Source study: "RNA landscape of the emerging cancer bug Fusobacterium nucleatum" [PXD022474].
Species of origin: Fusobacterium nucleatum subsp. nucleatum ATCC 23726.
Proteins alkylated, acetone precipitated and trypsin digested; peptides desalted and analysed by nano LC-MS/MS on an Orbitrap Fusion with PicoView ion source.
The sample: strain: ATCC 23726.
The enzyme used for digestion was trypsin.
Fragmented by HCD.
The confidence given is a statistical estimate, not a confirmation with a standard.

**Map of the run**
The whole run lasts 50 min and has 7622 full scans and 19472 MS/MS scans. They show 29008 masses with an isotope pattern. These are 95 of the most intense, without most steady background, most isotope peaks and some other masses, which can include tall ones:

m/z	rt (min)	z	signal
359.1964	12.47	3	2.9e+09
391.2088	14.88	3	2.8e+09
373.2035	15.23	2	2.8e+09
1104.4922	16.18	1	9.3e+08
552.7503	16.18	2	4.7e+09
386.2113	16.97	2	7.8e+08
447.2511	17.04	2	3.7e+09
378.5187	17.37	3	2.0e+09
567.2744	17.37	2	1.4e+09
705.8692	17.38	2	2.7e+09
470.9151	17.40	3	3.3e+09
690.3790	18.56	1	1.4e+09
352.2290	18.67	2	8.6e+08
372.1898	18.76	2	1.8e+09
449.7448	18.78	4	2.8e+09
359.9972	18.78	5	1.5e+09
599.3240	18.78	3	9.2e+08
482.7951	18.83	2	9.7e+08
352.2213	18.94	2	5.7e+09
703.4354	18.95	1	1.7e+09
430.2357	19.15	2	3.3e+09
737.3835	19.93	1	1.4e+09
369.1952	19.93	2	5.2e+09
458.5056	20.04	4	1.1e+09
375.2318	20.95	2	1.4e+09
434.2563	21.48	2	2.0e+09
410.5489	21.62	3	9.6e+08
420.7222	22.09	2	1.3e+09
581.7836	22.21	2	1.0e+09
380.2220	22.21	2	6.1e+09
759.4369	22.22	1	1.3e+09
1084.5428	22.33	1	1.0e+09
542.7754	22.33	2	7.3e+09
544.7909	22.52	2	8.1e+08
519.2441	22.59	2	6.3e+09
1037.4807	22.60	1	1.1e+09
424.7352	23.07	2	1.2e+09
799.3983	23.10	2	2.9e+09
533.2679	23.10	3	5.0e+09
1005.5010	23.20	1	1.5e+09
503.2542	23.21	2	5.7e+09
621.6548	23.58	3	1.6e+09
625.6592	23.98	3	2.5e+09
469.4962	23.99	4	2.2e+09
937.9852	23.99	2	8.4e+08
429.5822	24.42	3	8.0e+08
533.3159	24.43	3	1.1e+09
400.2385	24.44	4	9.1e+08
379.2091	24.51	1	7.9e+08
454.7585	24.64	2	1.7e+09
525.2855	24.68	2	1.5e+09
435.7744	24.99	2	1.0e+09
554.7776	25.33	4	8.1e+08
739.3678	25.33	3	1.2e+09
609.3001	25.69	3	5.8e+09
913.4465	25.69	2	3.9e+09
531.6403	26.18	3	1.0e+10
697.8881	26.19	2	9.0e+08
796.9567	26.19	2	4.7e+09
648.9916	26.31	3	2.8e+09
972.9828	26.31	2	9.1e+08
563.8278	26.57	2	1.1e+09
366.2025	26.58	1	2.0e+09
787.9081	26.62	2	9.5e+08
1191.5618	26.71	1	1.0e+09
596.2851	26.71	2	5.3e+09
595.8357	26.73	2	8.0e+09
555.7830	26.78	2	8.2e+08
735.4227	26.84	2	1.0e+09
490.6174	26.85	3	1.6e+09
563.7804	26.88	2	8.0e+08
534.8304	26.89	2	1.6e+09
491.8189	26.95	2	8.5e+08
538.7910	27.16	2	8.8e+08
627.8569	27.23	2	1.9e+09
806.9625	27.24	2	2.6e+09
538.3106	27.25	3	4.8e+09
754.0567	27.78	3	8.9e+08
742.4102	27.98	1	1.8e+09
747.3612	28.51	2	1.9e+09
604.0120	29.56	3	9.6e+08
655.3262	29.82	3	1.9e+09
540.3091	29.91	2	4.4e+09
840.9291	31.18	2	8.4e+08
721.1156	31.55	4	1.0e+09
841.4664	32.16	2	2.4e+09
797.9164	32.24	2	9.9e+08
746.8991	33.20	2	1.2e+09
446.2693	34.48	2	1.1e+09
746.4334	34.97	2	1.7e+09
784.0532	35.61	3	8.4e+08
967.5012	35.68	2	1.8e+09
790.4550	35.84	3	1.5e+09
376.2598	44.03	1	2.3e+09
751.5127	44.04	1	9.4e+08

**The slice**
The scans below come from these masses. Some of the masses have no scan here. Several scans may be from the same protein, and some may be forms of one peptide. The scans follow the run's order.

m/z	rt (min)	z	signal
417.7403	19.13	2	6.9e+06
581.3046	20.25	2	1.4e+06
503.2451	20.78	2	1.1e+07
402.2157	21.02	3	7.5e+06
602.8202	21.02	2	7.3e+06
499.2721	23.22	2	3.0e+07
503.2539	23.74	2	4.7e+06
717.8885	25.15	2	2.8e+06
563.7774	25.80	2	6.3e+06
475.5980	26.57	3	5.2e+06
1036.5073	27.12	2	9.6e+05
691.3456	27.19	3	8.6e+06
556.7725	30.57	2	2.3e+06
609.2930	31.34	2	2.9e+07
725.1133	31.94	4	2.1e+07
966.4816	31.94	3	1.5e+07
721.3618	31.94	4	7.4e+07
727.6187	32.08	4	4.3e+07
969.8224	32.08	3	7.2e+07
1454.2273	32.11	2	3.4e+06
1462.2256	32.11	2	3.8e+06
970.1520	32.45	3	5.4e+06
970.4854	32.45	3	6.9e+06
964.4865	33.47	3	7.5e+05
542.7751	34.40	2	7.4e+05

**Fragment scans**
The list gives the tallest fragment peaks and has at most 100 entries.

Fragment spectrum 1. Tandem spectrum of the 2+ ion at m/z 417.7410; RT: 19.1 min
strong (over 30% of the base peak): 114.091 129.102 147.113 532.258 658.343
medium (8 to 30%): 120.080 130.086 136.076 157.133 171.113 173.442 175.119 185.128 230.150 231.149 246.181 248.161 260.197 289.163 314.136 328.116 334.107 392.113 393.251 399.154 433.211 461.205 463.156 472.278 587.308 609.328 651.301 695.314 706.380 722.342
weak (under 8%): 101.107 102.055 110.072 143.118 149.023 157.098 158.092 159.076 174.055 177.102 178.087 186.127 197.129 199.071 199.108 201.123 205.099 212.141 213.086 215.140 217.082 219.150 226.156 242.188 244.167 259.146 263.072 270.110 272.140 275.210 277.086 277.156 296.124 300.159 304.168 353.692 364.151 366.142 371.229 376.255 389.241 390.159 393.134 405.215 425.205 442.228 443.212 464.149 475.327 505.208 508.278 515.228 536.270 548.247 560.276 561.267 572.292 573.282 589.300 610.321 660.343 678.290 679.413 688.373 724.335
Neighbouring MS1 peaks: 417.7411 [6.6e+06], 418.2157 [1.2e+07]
Peak identities: 147.113 [y1], 246.181 [y2], 393.251 [y3], 508.278 [y4], 609.328 [y5], 706.380 [y6], 353.692 [y6++], 226.156 [b2], 442.228 [b4], 589.300 [b5], 688.373 [b6], 129.102 [y1-H2O], 130.086 [y1-NH3], 425.205 [b4-NH3], 101.107 [a1], 120.080 [imm F]
Putative peptide: KPTDFVK
Conf.: 0.99

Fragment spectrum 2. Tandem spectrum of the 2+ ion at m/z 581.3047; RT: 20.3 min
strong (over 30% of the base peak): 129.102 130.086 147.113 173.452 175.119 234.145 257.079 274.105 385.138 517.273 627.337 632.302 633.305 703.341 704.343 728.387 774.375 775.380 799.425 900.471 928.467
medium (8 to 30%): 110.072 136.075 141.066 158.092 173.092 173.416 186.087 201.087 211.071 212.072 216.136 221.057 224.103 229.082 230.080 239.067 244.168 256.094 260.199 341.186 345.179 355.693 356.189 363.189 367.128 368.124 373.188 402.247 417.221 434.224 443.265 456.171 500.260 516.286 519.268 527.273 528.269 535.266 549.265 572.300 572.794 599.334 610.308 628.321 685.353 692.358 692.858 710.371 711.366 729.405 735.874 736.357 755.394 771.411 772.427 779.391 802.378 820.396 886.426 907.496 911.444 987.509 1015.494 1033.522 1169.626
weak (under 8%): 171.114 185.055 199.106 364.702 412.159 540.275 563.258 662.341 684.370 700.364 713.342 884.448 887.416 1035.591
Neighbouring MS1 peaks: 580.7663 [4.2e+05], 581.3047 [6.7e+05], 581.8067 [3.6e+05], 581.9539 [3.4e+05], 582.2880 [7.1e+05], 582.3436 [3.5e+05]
Peak identities: 147.113 [y1], 234.145 [y2], 363.189 [y3], 434.224 [y4], 535.266 [y5], 528.269 [b4], 627.337 [b5], 728.387 [b6], 799.425 [b7], 928.467 [b8], 1015.494 [b9], 129.102 [y1-H2O], 130.086 [y1-NH3], 216.136 [y2-H2O], 345.179 [y3-H2O], 610.308 [b5-NH3], 710.371 [b6-H2O], 711.366 [b6-NH3], 355.693 [b6-H2O++], 911.444 [b8-NH3], 900.471 [a8], 987.509 [a9], 572.300 [precursor-H2O++], 572.794 [precursor-NH3++]
Putative peptide: RNWAVTAESK
Conf.: 0.99

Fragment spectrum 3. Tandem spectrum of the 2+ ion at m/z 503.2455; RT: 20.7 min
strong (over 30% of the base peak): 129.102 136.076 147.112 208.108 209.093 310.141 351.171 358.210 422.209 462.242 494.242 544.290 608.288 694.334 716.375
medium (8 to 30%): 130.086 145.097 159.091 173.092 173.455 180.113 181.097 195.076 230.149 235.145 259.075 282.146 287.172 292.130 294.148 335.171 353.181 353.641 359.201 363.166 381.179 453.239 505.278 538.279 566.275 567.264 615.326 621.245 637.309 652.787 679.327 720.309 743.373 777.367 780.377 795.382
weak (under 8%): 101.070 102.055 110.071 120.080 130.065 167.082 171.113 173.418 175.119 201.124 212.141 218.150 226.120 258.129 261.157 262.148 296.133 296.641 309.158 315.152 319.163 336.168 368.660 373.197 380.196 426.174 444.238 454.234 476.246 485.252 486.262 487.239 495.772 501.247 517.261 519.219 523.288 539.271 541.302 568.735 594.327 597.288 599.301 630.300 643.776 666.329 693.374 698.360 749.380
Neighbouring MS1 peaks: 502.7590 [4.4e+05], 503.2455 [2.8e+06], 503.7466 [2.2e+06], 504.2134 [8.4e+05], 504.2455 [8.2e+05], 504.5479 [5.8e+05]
Peak identities: 147.112 [y1], 294.148 [y2], 351.171 [y3], 422.209 [y4], 608.288 [y5], 679.327 [y6], 780.377 [y7], 226.120 [b2], 129.102 [y1-H2O], 130.086 [y1-NH3], 230.149 [y2-CH4SO], 287.172 [y3-CH4SO], 358.210 [y4-CH4SO], 544.290 [y5-CH4SO], 296.133 [y5-NH3++], 615.326 [y6-CH4SO], 716.375 [y7-CH4SO], 208.108 [b2-H2O], 209.093 [b2-NH3], 309.158 [b3-H2O], 310.141 [b3-NH3], 380.196 [b4-H2O], 381.179 [b4-NH3], 566.275 [b5-H2O], 567.264 [b5-NH3], 637.309 [b6-H2O], 694.334 [b7-H2O], 795.382 [b8-CH4SO], 101.070 [a1], 494.242 [precursor-H2O++], 159.091 [imm W]
Putative peptide: QPTAWAGM(ox)K
Conf.: 0.99

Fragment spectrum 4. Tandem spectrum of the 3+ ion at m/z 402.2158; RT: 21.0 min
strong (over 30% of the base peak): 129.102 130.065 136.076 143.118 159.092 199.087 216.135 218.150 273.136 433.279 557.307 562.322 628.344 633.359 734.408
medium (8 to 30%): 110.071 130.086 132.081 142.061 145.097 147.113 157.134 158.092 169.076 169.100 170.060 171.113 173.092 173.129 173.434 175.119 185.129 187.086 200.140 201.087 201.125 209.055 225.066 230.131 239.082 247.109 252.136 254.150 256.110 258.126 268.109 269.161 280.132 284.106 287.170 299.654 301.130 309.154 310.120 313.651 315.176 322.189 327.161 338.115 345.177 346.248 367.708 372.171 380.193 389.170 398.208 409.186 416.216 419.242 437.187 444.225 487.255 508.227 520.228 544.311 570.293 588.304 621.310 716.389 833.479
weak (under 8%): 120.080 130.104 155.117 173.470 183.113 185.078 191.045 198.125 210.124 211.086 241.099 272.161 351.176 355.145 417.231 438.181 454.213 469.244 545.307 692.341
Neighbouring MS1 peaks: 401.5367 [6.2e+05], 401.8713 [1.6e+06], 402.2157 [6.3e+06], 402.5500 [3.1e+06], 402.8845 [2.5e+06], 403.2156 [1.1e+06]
Peak identities: 147.113 [y1], 218.150 [y2], 346.248 [y3], 433.279 [y4], 562.322 [y5], 633.359 [y6], 734.408 [y7], 367.708 [y7++], 833.479 [y8], 301.130 [b2], 372.171 [b3], 129.102 [y1-H2O], 130.086 [y1-NH3], 200.140 [y2-H2O], 201.125 [y2-NH3], 544.311 [y5-H2O], 716.389 [y7-H2O], 284.106 [b2-NH3], 355.145 [b3-NH3], 454.213 [b4-NH3], 273.136 [a2], 254.150 [int(AVT-H2O)], 269.161 [int(SKA-H2O)], 272.161 [int(AVT)], 287.170 [int(SKA)], 345.177 [int(ESK)], 389.170 [int(TAES)], 416.216 [int(AESK)], 159.092 [imm W], 130.104 [y1-H2O iso1]
Putative peptide: NWAVTAESKAK
Conf.: 0.99

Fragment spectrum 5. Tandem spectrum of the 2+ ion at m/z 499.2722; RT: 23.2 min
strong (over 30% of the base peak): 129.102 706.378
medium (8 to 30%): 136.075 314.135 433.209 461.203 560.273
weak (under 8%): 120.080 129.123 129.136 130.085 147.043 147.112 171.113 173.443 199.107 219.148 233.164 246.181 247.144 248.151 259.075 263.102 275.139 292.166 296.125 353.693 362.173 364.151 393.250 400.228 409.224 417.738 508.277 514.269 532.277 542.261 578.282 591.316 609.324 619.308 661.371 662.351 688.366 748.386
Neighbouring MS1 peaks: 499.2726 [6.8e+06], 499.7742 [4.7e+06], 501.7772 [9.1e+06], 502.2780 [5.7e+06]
Against scan 1, the neutral mass is about 163.06 Da heavier. Recurring here: that scan's y1, y2, y3, y4, y5, y6 and y6++.
Peak identities: 147.112 [y1], 246.181 [y2], 393.250 [y3], 508.277 [y4], 609.324 [y5], 706.378 [y6], 353.693 [y6++], 417.738 [y7++], 292.166 [b2], 129.102 [y1-H2O], 130.085 [y1-NH3], 591.316 [y5-H2O], 688.366 [y6-H2O], 409.224 [y7-NH3++], 275.139 [b2-NH3], 296.125 [int(PTD-H2O)], 314.135 [int(PTD)], 362.173 [int(DFV)], 364.151 [int(TDF)], 461.203 [int(PTDF)], 560.273 [int(PTDFV)], 120.080 [imm F], 136.075 [imm Y]
Putative peptide: YKPTDFVK
Conf.: 0.99

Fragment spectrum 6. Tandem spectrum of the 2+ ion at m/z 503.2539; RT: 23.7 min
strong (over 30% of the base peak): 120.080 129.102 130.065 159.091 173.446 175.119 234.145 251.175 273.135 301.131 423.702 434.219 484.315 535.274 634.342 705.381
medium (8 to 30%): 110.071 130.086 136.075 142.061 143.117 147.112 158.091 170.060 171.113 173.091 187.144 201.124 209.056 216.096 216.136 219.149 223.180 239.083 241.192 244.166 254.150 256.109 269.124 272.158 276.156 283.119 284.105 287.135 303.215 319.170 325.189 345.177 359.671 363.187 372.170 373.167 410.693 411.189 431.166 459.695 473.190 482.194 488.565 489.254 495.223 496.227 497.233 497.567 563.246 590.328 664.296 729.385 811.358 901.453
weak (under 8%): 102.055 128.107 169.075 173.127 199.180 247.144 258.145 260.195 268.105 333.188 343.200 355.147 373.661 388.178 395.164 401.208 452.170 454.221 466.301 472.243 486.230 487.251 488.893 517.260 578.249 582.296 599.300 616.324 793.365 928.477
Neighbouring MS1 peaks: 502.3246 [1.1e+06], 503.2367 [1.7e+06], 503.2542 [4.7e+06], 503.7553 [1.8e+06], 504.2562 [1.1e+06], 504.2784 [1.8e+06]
Relative to scan 2, this peptide measures about 156.10 Da lighter. The peaks in common include scan 2's y1, y2, y3, y4 and y5. Moved by the same mass: scan 2's b4 to 372.170 (b3 here).
Peak identities: 147.112 [y1], 234.145 [y2], 363.187 [y3], 434.219 [y4], 535.274 [y5], 634.342 [y6], 705.381 [y7], 301.131 [b2], 372.170 [b3], 129.102 [y1-H2O], 130.086 [y1-NH3], 216.136 [y2-H2O], 345.177 [y3-H2O], 517.260 [y5-H2O], 616.324 [y6-H2O], 283.119 [b2-H2O], 284.105 [b2-NH3], 273.135 [a2], 343.200 [int(AVTA)], 102.055 [imm E], 159.091 [imm W]
Putative peptide: NWAVTAESK
Conf.: 0.99

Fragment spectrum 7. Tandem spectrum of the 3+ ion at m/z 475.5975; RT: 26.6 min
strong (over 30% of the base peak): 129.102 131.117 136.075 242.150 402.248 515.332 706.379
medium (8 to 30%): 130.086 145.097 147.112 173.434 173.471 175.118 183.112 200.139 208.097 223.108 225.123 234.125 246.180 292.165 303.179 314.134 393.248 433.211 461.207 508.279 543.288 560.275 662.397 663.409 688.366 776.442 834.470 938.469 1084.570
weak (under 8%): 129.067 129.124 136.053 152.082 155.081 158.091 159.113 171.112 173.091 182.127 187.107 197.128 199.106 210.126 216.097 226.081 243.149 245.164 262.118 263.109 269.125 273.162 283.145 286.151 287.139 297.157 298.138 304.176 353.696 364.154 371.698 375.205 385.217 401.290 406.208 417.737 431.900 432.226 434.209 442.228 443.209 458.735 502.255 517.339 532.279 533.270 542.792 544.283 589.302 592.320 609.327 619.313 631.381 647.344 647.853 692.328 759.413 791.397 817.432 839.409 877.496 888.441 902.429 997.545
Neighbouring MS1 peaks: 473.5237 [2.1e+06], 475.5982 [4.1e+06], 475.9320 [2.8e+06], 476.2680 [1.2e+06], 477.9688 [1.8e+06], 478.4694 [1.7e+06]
Relative to scan 5, this peptide measures about 427.24 Da heavier. Recurring here: scan 5's y1, y2, y3, y4, y5, y6, y6++ and y7++.
Peak identities: 147.112 [y1], 246.180 [y2], 393.248 [y3], 197.128 [y3++], 508.279 [y4], 609.327 [y5], 706.379 [y6], 353.696 [y6++], 834.470 [y7], 417.737 [y7++], 997.545 [y8], 1084.570 [y9], 542.792 [y9++], 592.320 [y10++], 242.150 [b2], 129.102 [y1-H2O], 130.086 [y1-NH3], 688.366 [y6-H2O], 817.432 [y7-NH3], 647.344 [y11-H2O++], 225.123 [b2-NH3], 314.134 [int(PTD)], 442.228 [int(KPTD)], 461.207 [int(PTDF)], 560.275 [int(PTDFV)], 136.075 [imm Y], 543.288 [y9++ iso1]
Putative peptide: LQVSYKPTDFVK
Conf.: 0.99

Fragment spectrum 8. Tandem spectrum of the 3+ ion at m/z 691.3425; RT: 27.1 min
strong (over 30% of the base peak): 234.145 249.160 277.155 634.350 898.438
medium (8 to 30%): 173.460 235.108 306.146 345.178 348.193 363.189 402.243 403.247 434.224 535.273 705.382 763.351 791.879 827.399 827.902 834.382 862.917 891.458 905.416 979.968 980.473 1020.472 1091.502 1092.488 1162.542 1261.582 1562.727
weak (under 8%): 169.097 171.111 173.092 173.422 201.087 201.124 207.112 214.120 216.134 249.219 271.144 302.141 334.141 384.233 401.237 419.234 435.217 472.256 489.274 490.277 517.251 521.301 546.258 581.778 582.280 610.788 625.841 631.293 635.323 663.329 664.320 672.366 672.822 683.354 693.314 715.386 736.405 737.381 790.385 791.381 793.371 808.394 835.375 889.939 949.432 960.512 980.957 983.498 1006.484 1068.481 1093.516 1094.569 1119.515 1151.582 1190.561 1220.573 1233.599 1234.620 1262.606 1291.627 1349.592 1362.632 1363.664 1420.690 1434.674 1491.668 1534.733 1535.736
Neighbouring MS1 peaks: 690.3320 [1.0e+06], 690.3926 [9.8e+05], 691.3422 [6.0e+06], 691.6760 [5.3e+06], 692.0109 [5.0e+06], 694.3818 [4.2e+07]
Against scan 2, the neutral mass is about 910.41 Da heavier. The peaks in common include that scan's y2, y3, y4 and y5.
Peak identities: 234.145 [y2], 363.189 [y3], 434.224 [y4], 535.273 [y5], 705.382 [y7], 891.458 [y8], 1006.484 [y9], 663.329 [y11++], 791.879 [y14++], 827.399 [y15++], 862.917 [y16++], 898.438 [y17++], 979.968 [y18++], 277.155 [b2], 348.193 [b3], 419.234 [b4], 216.134 [y2-H2O], 345.178 [y3-H2O], 173.092 [y3-H2O++], 472.256 [b5-H2O], 582.280 [b11-H2O++], 249.160 [a2], 201.087 [int(AE)], 201.124 [int(VT)], 207.112 [int(YA-CO)], 214.120 [int(AAA)], 235.108 [int(YA)], 306.146 [int(YAA)], 827.902 [y15++ iso1], 980.473 [y18++ iso1]
Putative peptide: LYAAAGAEYRN(deam)WAVTAESK
Conf.: 0.99

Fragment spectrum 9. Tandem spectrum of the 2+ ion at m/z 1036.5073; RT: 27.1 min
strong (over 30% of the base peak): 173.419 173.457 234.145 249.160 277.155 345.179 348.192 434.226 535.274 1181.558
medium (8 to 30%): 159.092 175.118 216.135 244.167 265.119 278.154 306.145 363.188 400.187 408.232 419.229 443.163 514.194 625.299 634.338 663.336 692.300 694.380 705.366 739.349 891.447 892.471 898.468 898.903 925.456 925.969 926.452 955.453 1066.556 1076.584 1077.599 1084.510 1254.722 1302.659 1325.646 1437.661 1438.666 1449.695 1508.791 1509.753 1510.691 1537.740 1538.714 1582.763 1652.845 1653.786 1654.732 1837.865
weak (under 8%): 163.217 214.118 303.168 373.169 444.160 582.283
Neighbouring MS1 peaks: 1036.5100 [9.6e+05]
Same neutral mass as scan 8, at another charge and at about the same time. Shared peaks include that scan's b3, b4, y2, y3, y4, y5, y8 and y11++.
Peak identities: 234.145 [y2], 363.188 [y3], 434.226 [y4], 535.274 [y5], 634.338 [y6], 891.447 [y8], 1325.646 [y11], 663.336 [y11++], 1582.763 [y14], 1653.786 [y15], 277.155 [b2], 348.192 [b3], 419.229 [b4], 1181.558 [b11], 1438.666 [b13], 1537.740 [b14], 216.135 [y2-H2O], 345.179 [y3-H2O], 1437.661 [y12-NH3], 582.283 [b11-H2O++], 249.160 [a2], 1509.753 [a14], 214.118 [int(AAA)], 306.145 [int(YAA)], 159.092 [imm W]
Putative peptide: LYAAAGAEYRN(deam)WAVTAESK
Conf.: 0.99

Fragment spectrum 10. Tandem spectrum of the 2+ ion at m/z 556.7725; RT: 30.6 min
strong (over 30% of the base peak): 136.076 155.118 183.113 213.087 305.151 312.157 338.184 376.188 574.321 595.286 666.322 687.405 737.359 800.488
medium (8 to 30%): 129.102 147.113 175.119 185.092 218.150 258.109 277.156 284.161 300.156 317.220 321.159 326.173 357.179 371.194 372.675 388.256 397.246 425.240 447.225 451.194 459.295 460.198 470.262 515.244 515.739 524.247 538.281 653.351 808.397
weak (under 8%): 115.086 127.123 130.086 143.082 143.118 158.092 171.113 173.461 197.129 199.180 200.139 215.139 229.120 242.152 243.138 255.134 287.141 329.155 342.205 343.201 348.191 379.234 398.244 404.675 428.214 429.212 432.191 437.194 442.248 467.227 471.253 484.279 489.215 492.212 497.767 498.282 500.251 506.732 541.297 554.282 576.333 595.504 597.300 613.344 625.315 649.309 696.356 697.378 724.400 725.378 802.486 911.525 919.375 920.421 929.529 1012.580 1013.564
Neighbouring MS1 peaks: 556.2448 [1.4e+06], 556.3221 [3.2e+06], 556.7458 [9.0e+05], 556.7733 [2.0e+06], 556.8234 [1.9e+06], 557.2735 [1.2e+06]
Peak identities: 175.119 [y1], 338.184 [y2], 467.227 [y3], 595.286 [y5], 666.322 [y6], 737.359 [y7], 808.397 [y8], 305.151 [b2], 376.188 [b3], 447.225 [b4], 158.092 [y1-NH3], 321.159 [y2-NH3], 287.141 [b2-H2O], 429.212 [b4-H2O], 500.251 [b5-H2O], 920.421 [b9-H2O], 277.156 [a2], 348.191 [a3], 258.109 [int(GAE)], 136.076 [imm Y]
Putative peptide: (fo)-LYAAAGAEYR
Conf.: 0.85

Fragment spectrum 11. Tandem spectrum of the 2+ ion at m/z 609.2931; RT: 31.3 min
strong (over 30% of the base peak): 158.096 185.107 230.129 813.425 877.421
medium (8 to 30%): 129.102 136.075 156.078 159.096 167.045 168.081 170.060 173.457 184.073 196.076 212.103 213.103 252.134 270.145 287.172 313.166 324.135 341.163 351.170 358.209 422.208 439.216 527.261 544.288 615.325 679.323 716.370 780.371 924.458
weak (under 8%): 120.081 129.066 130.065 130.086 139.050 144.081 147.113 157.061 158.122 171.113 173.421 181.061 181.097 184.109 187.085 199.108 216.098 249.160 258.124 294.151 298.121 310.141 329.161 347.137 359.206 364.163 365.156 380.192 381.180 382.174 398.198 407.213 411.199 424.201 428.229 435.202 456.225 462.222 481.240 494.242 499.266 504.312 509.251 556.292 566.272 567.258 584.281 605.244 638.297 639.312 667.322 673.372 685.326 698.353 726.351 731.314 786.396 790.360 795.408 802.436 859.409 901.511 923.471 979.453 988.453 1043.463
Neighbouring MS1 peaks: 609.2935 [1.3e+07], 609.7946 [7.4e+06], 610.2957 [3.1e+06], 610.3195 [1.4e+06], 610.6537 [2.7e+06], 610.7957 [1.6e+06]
Relative to scan 3, this peptide measures about 212.10 Da heavier. The peaks in common include scan 3's y1, y2, y3, y4, y6 and y7.
Peak identities: 147.113 [y1], 294.151 [y2], 351.170 [y3], 422.208 [y4], 679.323 [y6], 780.371 [y7], 877.421 [y8], 439.216 [y8++], 213.103 [b1], 341.163 [b2], 129.102 [y1-H2O], 130.086 [y1-NH3], 287.172 [y3-CH4SO], 358.209 [y4-CH4SO], 544.288 [y5-CH4SO], 615.325 [y6-CH4SO], 716.370 [y7-CH4SO], 382.174 [y7-NH3++], 813.425 [y8-CH4SO], 859.409 [y8-H2O], 988.453 [y9-NH3], 494.242 [y9-H2O++], 324.135 [b2-NH3], 185.107 [a1], 313.166 [a2], 252.134 [int(PTA-H2O)], 270.145 [int(PTA)], 329.161 [int(AWA)], 456.225 [int(PTAW)], 527.261 [int(PTAWA)], 584.281 [int(PTAWAG)]
Putative peptide: (+26)-WQPTAWAGM(ox)K
Conf.: 0.80

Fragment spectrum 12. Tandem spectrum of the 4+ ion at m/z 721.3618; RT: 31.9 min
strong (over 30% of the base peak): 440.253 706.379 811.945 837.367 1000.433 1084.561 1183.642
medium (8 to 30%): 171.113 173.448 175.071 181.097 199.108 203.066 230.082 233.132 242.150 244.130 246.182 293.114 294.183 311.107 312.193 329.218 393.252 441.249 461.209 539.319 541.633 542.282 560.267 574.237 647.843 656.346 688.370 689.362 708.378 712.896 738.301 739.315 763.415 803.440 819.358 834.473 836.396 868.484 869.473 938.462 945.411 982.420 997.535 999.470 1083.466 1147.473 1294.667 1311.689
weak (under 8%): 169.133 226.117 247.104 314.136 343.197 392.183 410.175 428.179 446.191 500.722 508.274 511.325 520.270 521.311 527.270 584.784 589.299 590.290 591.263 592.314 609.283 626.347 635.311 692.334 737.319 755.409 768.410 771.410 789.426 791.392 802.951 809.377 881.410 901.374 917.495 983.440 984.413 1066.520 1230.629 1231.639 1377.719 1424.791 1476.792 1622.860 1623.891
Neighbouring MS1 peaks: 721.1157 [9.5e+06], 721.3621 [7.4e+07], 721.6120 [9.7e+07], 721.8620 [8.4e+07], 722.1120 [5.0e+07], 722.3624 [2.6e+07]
Compared with scan 7, the neutral mass is about 1457.65 Da heavier. The peaks in common include scan 7's y2, y3, y4, y6, y7, y8, y9 and y10++.
Peak identities: 246.182 [y2], 393.252 [y3], 508.274 [y4], 706.379 [y6], 834.473 [y7], 997.535 [y8], 1084.561 [y9], 1183.642 [y10], 592.314 [y10++], 1311.689 [y11], 656.346 [y11++], 1424.791 [y12], 712.896 [y12++], 763.415 [y13++], 1622.860 [y14], 811.945 [y14++], 541.633 [y14+++], 868.484 [y15++], 203.066 [b2], 446.191 [b4], 738.301 [b6], 837.367 [b7], 1000.433 [b8], 500.722 [b8++], 1147.473 [b9], 574.237 [b9++], 688.370 [y6-H2O], 689.362 [y6-NH3], 1294.667 [y11-NH3], 647.843 [y11-NH3++], 802.951 [y14-H2O++], 803.440 [y14-NH3++], 428.179 [b4-H2O], 819.358 [b7-H2O], 410.175 [b7-H2O++], 982.420 [b8-H2O], 1083.466 [b9-CH4SO], 175.071 [a2], 171.113 [int(PT-CO)], 181.097 [int(PT-H2O)], 199.108 [int(PT)], 242.150 [int(LQ)], 244.130 [int(N(deam)K)], 293.114 [int(YE)], 294.183 [int(LPT-H2O)], 311.107 [int(YM(ox))], 312.193 [int(LPT)], 314.136 [int(PTD)], 343.197 [int(TLQ)], 392.183 [int(YEV)], 440.253 [int(PTLQ)], 539.319 [int(PTLQV)]
Putative peptide: DSN(deam)KYEVYM(ox)LPTLQVSYKPTDFVK
Conf.: 0.98

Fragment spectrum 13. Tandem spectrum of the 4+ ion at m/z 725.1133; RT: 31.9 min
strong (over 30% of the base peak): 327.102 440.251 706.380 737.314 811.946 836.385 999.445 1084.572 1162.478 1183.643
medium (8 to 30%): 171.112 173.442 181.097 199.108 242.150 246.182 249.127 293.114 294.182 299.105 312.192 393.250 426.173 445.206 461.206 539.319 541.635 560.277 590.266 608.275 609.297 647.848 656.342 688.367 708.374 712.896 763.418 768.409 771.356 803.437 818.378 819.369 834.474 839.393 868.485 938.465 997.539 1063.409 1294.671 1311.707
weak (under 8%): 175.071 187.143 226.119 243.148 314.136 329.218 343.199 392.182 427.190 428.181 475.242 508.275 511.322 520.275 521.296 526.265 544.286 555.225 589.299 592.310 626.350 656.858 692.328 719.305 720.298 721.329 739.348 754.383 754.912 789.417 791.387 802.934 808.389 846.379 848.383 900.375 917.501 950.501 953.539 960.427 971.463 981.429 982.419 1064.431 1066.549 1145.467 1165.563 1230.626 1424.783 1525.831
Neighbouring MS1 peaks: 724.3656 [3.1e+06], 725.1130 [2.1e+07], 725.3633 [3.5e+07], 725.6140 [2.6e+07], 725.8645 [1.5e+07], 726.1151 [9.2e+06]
Against scan 7, the neutral mass is about 1472.65 Da heavier. Recurring here: scan 7's y2, y3, y4, y6, y7, y8 and y9.
Peak identities: 246.182 [y2], 393.250 [y3], 508.275 [y4], 706.380 [y6], 834.474 [y7], 997.539 [y8], 1084.572 [y9], 1183.643 [y10], 1311.707 [y11], 1424.783 [y12], 712.896 [y12++], 1525.831 [y13], 763.418 [y13++], 811.946 [y14++], 541.635 [y14+++], 868.485 [y15++], 445.206 [b4], 608.275 [b5], 737.314 [b6], 836.385 [b7], 999.445 [b8], 1162.478 [b9], 688.367 [y6-H2O], 1066.549 [y9-H2O], 1294.671 [y11-NH3], 647.848 [y11-NH3++], 754.912 [y13-NH3++], 802.934 [y14-H2O++], 803.437 [y14-NH3++], 427.190 [b4-H2O], 428.181 [b4-NH3], 590.266 [b5-H2O], 719.305 [b6-H2O], 818.378 [b7-H2O], 981.429 [b8-H2O], 982.419 [b8-NH3], 175.071 [a2], 808.389 [a7], 171.112 [int(PT-CO)], 181.097 [int(PT-H2O)], 199.108 [int(PT)], 242.150 [int(LQ)], 243.148 [int(NK)], 293.114 [int(YE)], 294.182 [int(LPT-H2O)], 299.105 [int(YM(diox)-CO)], 312.192 [int(LPT)], 314.136 [int(PTD)], 327.102 [int(YM(diox))], 343.199 [int(TLQ)], 392.182 [int(YEV)], 426.173 [int(VYM(diox))], 440.251 [int(PTLQ)], 461.206 [int(PTDF)], 520.275 [int(KYEV)], 539.319 [int(PTLQV)], 560.277 [int(PTDFV)], 626.350 [int(PTLQVS)]
Putative peptide: DSNKYEVYM(diox)LPTLQVSYKPTDFVK
Conf.: 0.90

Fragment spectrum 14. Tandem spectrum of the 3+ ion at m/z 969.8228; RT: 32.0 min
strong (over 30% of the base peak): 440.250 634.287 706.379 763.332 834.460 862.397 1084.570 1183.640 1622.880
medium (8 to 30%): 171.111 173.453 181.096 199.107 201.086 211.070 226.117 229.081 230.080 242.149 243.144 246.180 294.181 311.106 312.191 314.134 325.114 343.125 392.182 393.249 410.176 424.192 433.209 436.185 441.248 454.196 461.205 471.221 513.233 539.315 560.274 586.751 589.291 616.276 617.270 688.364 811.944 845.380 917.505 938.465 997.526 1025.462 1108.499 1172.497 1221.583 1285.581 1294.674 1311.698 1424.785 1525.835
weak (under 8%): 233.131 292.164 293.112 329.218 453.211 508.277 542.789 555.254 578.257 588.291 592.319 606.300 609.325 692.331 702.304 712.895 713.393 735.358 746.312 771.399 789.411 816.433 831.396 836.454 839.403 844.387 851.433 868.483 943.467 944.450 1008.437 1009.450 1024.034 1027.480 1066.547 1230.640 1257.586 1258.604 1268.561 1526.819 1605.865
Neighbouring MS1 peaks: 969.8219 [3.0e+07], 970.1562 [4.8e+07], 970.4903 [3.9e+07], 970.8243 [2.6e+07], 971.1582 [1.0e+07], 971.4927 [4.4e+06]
Relative to scan 12, the neutral mass is about 25.03 Da heavier. Recurring here: scan 12's y10, y10++, y11, y12, y12++, y14, y14++ and y15++. Shifted by that mass, divided by the ion's charge: scan 12's b4 to 471.221, b6 to 763.332, b7 to 862.397, b8 to 1025.462, b8++ to 513.233.
Peak identities: 246.180 [y2], 393.249 [y3], 508.277 [y4], 609.325 [y5], 706.379 [y6], 997.526 [y8], 1084.570 [y9], 542.789 [y9++], 1183.640 [y10], 592.319 [y10++], 1311.698 [y11], 1424.785 [y12], 712.895 [y12++], 1525.835 [y13], 1622.880 [y14], 811.944 [y14++], 868.483 [y15++], 229.081 [b2], 343.125 [b3], 471.221 [b4], 634.287 [b5], 763.332 [b6], 862.397 [b7], 1025.462 [b8], 513.233 [b8++], 1172.497 [b9], 586.751 [b9++], 1285.581 [b10], 688.364 [y6-H2O], 1066.547 [y9-H2O], 1294.674 [y11-NH3], 1605.865 [y14-NH3], 211.070 [b2-H2O], 325.114 [b3-H2O], 453.211 [b4-H2O], 454.196 [b4-NH3], 616.276 [b5-H2O], 844.387 [b7-H2O], 1008.437 [b8-NH3], 1108.499 [b9-CH4SO], 1221.583 [b10-CH4SO], 1268.561 [b10-NH3], 201.086 [a2], 1257.586 [a10], 171.111 [int(PT-CO)], 181.096 [int(PT-H2O)], 199.107 [int(PT)], 242.149 [int(LQ)], 243.144 [int(NK)], 292.164 [int(KY)], 293.112 [int(YE)], 294.181 [int(LPT-H2O)], 311.106 [int(YM(ox))], 312.191 [int(LPT)], 314.134 [int(PTD)], 392.182 [int(YEV)], 410.176 [int(VYM(ox))], 424.192 [int(YM(ox)L)], 440.250 [int(PTLQ)], 461.205 [int(PTDF)], 560.274 [int(PTDFV)], 713.393 [y12++ iso1]
Putative peptide: (+26)-DSNKYEVYM(ox)LPTLQVSYKPTDFVK
Conf.: 0.90

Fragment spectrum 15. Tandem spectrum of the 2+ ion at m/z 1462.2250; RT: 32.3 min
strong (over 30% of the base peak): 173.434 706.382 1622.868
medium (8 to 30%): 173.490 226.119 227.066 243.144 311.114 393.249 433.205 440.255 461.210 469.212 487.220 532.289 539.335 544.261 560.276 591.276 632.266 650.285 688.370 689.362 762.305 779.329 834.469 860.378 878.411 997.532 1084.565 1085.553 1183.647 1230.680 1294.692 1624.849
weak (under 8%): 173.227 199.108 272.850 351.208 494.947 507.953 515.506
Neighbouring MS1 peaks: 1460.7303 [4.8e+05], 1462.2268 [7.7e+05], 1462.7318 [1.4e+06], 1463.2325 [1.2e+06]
Peak identities: 393.249 [y3], 706.382 [y6], 834.469 [y7], 997.532 [y8], 1084.565 [y9], 1183.647 [y10], 1622.868 [y14], 487.220 [b4], 650.285 [b5], 779.329 [b6], 688.370 [y6-H2O], 689.362 [y6-NH3], 1294.692 [y11-NH3], 227.066 [b2-H2O], 469.212 [b4-H2O], 632.266 [b5-H2O], 762.305 [b6-NH3], 860.378 [b7-H2O], 199.108 [int(PT)], 243.144 [int(NK)], 440.255 [int(PTLQ)], 560.276 [int(PTDFV)]
Putative peptide: (ac)-DSNKYEVYM(ox)LPTLQVSYKPTDFVK
Conf.: 0.40

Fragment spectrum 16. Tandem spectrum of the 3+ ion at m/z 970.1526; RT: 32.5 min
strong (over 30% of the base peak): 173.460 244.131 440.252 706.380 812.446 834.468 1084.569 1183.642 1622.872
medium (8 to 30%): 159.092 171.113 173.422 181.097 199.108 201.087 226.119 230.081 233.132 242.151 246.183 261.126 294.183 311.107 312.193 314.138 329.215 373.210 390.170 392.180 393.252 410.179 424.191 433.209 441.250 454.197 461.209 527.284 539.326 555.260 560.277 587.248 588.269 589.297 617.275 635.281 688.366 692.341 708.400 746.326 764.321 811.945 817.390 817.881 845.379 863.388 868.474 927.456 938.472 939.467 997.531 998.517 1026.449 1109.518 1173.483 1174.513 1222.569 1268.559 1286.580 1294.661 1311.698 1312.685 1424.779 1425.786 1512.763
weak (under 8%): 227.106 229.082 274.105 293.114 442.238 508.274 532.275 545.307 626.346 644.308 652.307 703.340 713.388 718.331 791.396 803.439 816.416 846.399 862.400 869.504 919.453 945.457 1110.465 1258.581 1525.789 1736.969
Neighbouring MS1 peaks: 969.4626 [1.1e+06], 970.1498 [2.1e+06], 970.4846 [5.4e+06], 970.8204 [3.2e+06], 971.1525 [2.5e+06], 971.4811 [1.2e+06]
Peak identities: 246.183 [y2], 393.252 [y3], 508.274 [y4], 706.380 [y6], 834.468 [y7], 997.531 [y8], 1084.569 [y9], 1183.642 [y10], 1311.698 [y11], 1424.779 [y12], 1622.872 [y14], 811.945 [y14++], 868.474 [y15++], 1173.483 [b9], 587.248 [b9++], 1286.580 [b10], 1258.581 [b21++], 688.366 [y6-H2O], 1294.661 [y11-NH3], 803.439 [y14-NH3++], 1268.559 [b10-H2O], 635.281 [b10-NH3++], 294.183 [int(LPT-H2O)], 312.193 [int(LPT)], 314.138 [int(PTD)], 392.180 [int(YEV)], 440.252 [int(PTLQ)], 812.446 [y14++ iso1], 1425.786 [y12 iso1]
Putative peptide: (carb)-DSNKYEVYMLPTLQVSYKPTDFVK
Conf.: 0.30

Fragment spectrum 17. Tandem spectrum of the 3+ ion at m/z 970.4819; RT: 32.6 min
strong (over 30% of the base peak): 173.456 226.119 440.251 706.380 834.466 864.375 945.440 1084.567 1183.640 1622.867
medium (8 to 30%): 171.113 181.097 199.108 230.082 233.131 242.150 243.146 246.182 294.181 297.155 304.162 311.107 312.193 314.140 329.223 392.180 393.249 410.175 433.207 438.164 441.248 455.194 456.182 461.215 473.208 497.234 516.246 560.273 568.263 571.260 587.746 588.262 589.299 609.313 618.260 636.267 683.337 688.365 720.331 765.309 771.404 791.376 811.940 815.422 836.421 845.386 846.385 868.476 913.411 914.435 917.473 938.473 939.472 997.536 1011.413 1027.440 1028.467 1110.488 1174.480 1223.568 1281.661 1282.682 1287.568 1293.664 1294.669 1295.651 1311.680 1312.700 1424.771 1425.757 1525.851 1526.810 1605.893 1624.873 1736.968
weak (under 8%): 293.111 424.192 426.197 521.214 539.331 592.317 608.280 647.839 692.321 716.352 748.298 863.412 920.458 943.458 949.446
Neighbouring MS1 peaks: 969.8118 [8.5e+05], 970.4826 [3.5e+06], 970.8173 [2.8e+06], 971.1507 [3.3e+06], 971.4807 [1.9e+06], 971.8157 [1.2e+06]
Compared with scan 14, the neutral mass is about 1.98 Da heavier. Shared peaks include scan 14's y10, y10++, y11, y12, y13, y14, y14++ and y15++. Shifted by that mass: that scan's b4 to 473.208, b5 to 636.267, b6 to 765.309, b7 to 864.375, b8 to 1027.440.
Peak identities: 246.182 [y2], 393.249 [y3], 609.313 [y5], 706.380 [y6], 834.466 [y7], 997.536 [y8], 1084.567 [y9], 1183.640 [y10], 592.317 [y10++], 1311.680 [y11], 1424.771 [y12], 1525.851 [y13], 1622.867 [y14], 811.940 [y14++], 868.476 [y15++], 473.208 [b4], 636.267 [b5], 765.309 [b6], 864.375 [b7], 1027.440 [b8], 1174.480 [b9], 587.746 [b9++], 1287.568 [b10], 688.365 [y6-H2O], 1293.664 [y11-H2O], 1294.669 [y11-NH3], 647.839 [y11-NH3++], 455.194 [b4-H2O], 618.260 [b5-H2O], 1223.568 [b10-CH4SO], 791.376 [b13-NH3++], 171.113 [int(PT-CO)], 181.097 [int(PT-H2O)], 199.108 [int(PT)], 242.150 [int(LQ)], 243.146 [int(NK)], 294.181 [int(LPT-H2O)], 311.107 [int(YM(ox))], 312.193 [int(LPT)], 392.180 [int(YEV)], 410.175 [int(VYM(ox))], 424.192 [int(YM(ox)L)], 440.251 [int(PTLQ)], 560.273 [int(PTDFV)]
Putative peptide: (fo)-DSNKYEVYM(ox)LPTLQVSYKPTDFVK
Conf.: 0.80
Close rivals: DS(fo)NKYEVYM(ox)LPTLQVSYKPTDFVK, probability 0.10
The peaks do not settle the modification site.

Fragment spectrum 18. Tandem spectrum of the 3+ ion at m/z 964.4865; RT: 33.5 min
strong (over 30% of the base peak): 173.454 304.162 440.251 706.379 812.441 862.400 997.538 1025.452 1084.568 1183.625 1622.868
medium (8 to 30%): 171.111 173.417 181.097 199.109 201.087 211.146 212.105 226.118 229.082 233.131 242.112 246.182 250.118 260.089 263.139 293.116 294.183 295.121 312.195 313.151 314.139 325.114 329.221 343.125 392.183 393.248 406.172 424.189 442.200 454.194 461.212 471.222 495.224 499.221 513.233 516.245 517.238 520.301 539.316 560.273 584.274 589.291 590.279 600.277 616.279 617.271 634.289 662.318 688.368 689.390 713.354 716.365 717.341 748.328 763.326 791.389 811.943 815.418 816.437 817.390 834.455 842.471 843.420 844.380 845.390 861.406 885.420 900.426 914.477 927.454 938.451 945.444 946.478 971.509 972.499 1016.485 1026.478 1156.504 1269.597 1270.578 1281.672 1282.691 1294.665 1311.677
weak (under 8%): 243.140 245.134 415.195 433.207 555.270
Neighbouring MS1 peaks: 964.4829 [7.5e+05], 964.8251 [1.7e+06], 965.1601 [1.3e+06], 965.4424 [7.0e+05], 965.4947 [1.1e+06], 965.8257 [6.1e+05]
Compared with scan 14, the neutral mass is about 16.01 Da lighter. Recurring here: scan 14's y3, y6, y8, y9, y10, y11, y14 and y14++. Shifted by that mass: that scan's b9 to 1156.504, b10 to 1269.597.
Peak identities: 246.182 [y2], 393.248 [y3], 706.379 [y6], 997.538 [y8], 1084.568 [y9], 1183.625 [y10], 1311.677 [y11], 1622.868 [y14], 811.943 [y14++], 229.082 [b2], 343.125 [b3], 471.222 [b4], 634.289 [b5], 763.326 [b6], 862.400 [b7], 1025.452 [b8], 513.233 [b8++], 1156.504 [b9], 1269.597 [b10], 688.368 [y6-H2O], 1294.665 [y11-NH3], 325.114 [b3-H2O], 454.194 [b4-NH3], 616.279 [b5-H2O], 844.380 [b7-H2O], 201.087 [a2], 392.183 [int(YEV)], 440.251 [int(PTLQ)], 539.316 [int(PTLQV)], 560.273 [int(PTDFV)], 812.441 [y14++ iso1], 845.390 [b7-H2O iso1]
Putative peptide: (+26)-DSNKYEVYMLPTLQVSYKPTDFVK
Conf.: 0.85

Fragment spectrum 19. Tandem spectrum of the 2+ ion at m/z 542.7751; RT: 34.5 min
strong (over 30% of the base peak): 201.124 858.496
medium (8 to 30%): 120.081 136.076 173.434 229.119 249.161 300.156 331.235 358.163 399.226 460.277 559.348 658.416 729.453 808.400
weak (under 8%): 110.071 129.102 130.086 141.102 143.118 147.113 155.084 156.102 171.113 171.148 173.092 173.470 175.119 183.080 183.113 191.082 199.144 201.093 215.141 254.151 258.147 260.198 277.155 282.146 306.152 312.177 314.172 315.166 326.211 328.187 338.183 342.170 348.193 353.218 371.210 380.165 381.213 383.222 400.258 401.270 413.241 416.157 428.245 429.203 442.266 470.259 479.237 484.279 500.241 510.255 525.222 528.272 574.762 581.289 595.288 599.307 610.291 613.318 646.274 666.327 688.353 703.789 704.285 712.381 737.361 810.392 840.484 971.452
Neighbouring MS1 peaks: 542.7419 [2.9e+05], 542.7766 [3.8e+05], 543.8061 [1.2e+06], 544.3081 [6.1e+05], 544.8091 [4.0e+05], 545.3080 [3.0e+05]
Compared with scan 10, this peptide measures about 27.99 Da lighter. Recurring here: that scan's y1, y2, y5, y6, y7 and y8. Moved by the same mass: that scan's b2 to 277.155, b3 to 348.193.
Peak identities: 175.119 [y1], 338.183 [y2], 595.288 [y5], 666.327 [y6], 737.361 [y7], 808.400 [y8], 971.452 [y9], 277.155 [b2], 348.193 [b3], 249.161 [a2], 136.076 [imm Y]
Putative peptide: LYAAAGAEYR
Conf.: 0.99

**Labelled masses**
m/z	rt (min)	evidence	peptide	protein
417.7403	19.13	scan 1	KPTDFVK	Major outer membrane protein (D5RCR8)
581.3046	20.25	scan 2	RNWAVTAESK	Major outer membrane protein (D5RCR8)
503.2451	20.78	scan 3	QPTAWAGM(ox)K	Major outer membrane protein (D5RCR8)
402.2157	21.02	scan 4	NWAVTAESKAK	Major outer membrane protein (D5RCR8)
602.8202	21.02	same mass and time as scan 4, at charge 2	NWAVTAESKAK	Major outer membrane protein (D5RCR8)
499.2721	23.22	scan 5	YKPTDFVK	Major outer membrane protein (D5RCR8)
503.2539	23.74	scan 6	NWAVTAESK	Major outer membrane protein (D5RCR8)
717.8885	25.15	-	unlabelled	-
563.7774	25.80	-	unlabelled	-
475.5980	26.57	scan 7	LQVSYKPTDFVK	Major outer membrane protein (D5RCR8)
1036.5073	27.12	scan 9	LYAAAGAEYRN(deam)WAVTAESK	Major outer membrane protein (D5RCR8)
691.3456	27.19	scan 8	LYAAAGAEYRN(deam)WAVTAESK	Major outer membrane protein (D5RCR8)
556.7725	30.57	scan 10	(fo)-LYAAAGAEYR	Major outer membrane protein (D5RCR8)
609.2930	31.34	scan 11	(+26)-WQPTAWAGM(ox)K (uncertain)	Major outer membrane protein (D5RCR8), if the peptide is right
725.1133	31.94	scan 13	DSNKYEVYM(diox)LPTLQVSYKPTDFVK	Major outer membrane protein (D5RCR8)
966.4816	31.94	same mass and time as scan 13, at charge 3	DSNKYEVYM(diox)LPTLQVSYKPTDFVK	Major outer membrane protein (D5RCR8)
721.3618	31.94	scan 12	DSN(deam)KYEVYM(ox)LPTLQVSYKPTDFVK	Major outer membrane protein (D5RCR8)
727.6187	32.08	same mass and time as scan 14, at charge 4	(+26)-DSNKYEVYM(ox)LPTLQVSYKPTDFVK	Major outer membrane protein (D5RCR8)
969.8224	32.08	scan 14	(+26)-DSNKYEVYM(ox)LPTLQVSYKPTDFVK	Major outer membrane protein (D5RCR8)
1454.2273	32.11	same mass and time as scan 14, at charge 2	(+26)-DSNKYEVYM(ox)LPTLQVSYKPTDFVK	Major outer membrane protein (D5RCR8)
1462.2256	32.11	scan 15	(ac)-DSNKYEVYM(ox)LPTLQVSYKPTDFVK (only a guess)	Major outer membrane protein (D5RCR8), if the peptide is right
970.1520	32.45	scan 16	(carb)-DSNKYEVYMLPTLQVSYKPTDFVK (only a guess)	Major outer membrane protein (D5RCR8), if the peptide is right
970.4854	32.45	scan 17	(fo)-DSNKYEVYM(ox)LPTLQVSYKPTDFVK (site uncertain)	Major outer membrane protein (D5RCR8)
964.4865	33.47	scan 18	(+26)-DSNKYEVYMLPTLQVSYKPTDFVK	Major outer membrane protein (D5RCR8)
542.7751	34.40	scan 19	LYAAAGAEYR	Major outer membrane protein (D5RCR8)

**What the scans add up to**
- Scans 1, 2, 3, 4, 5, 6, 7, 8, 9, 10, 12, 13, 14, 17, 18 and 19: 10 peptides of Major outer membrane protein (HMPREF0397_1003, D5RCR8). These scans cover residues 308-352 and 357-365 of its 368 residues. Scans 11, 15 and 16 may belong here too.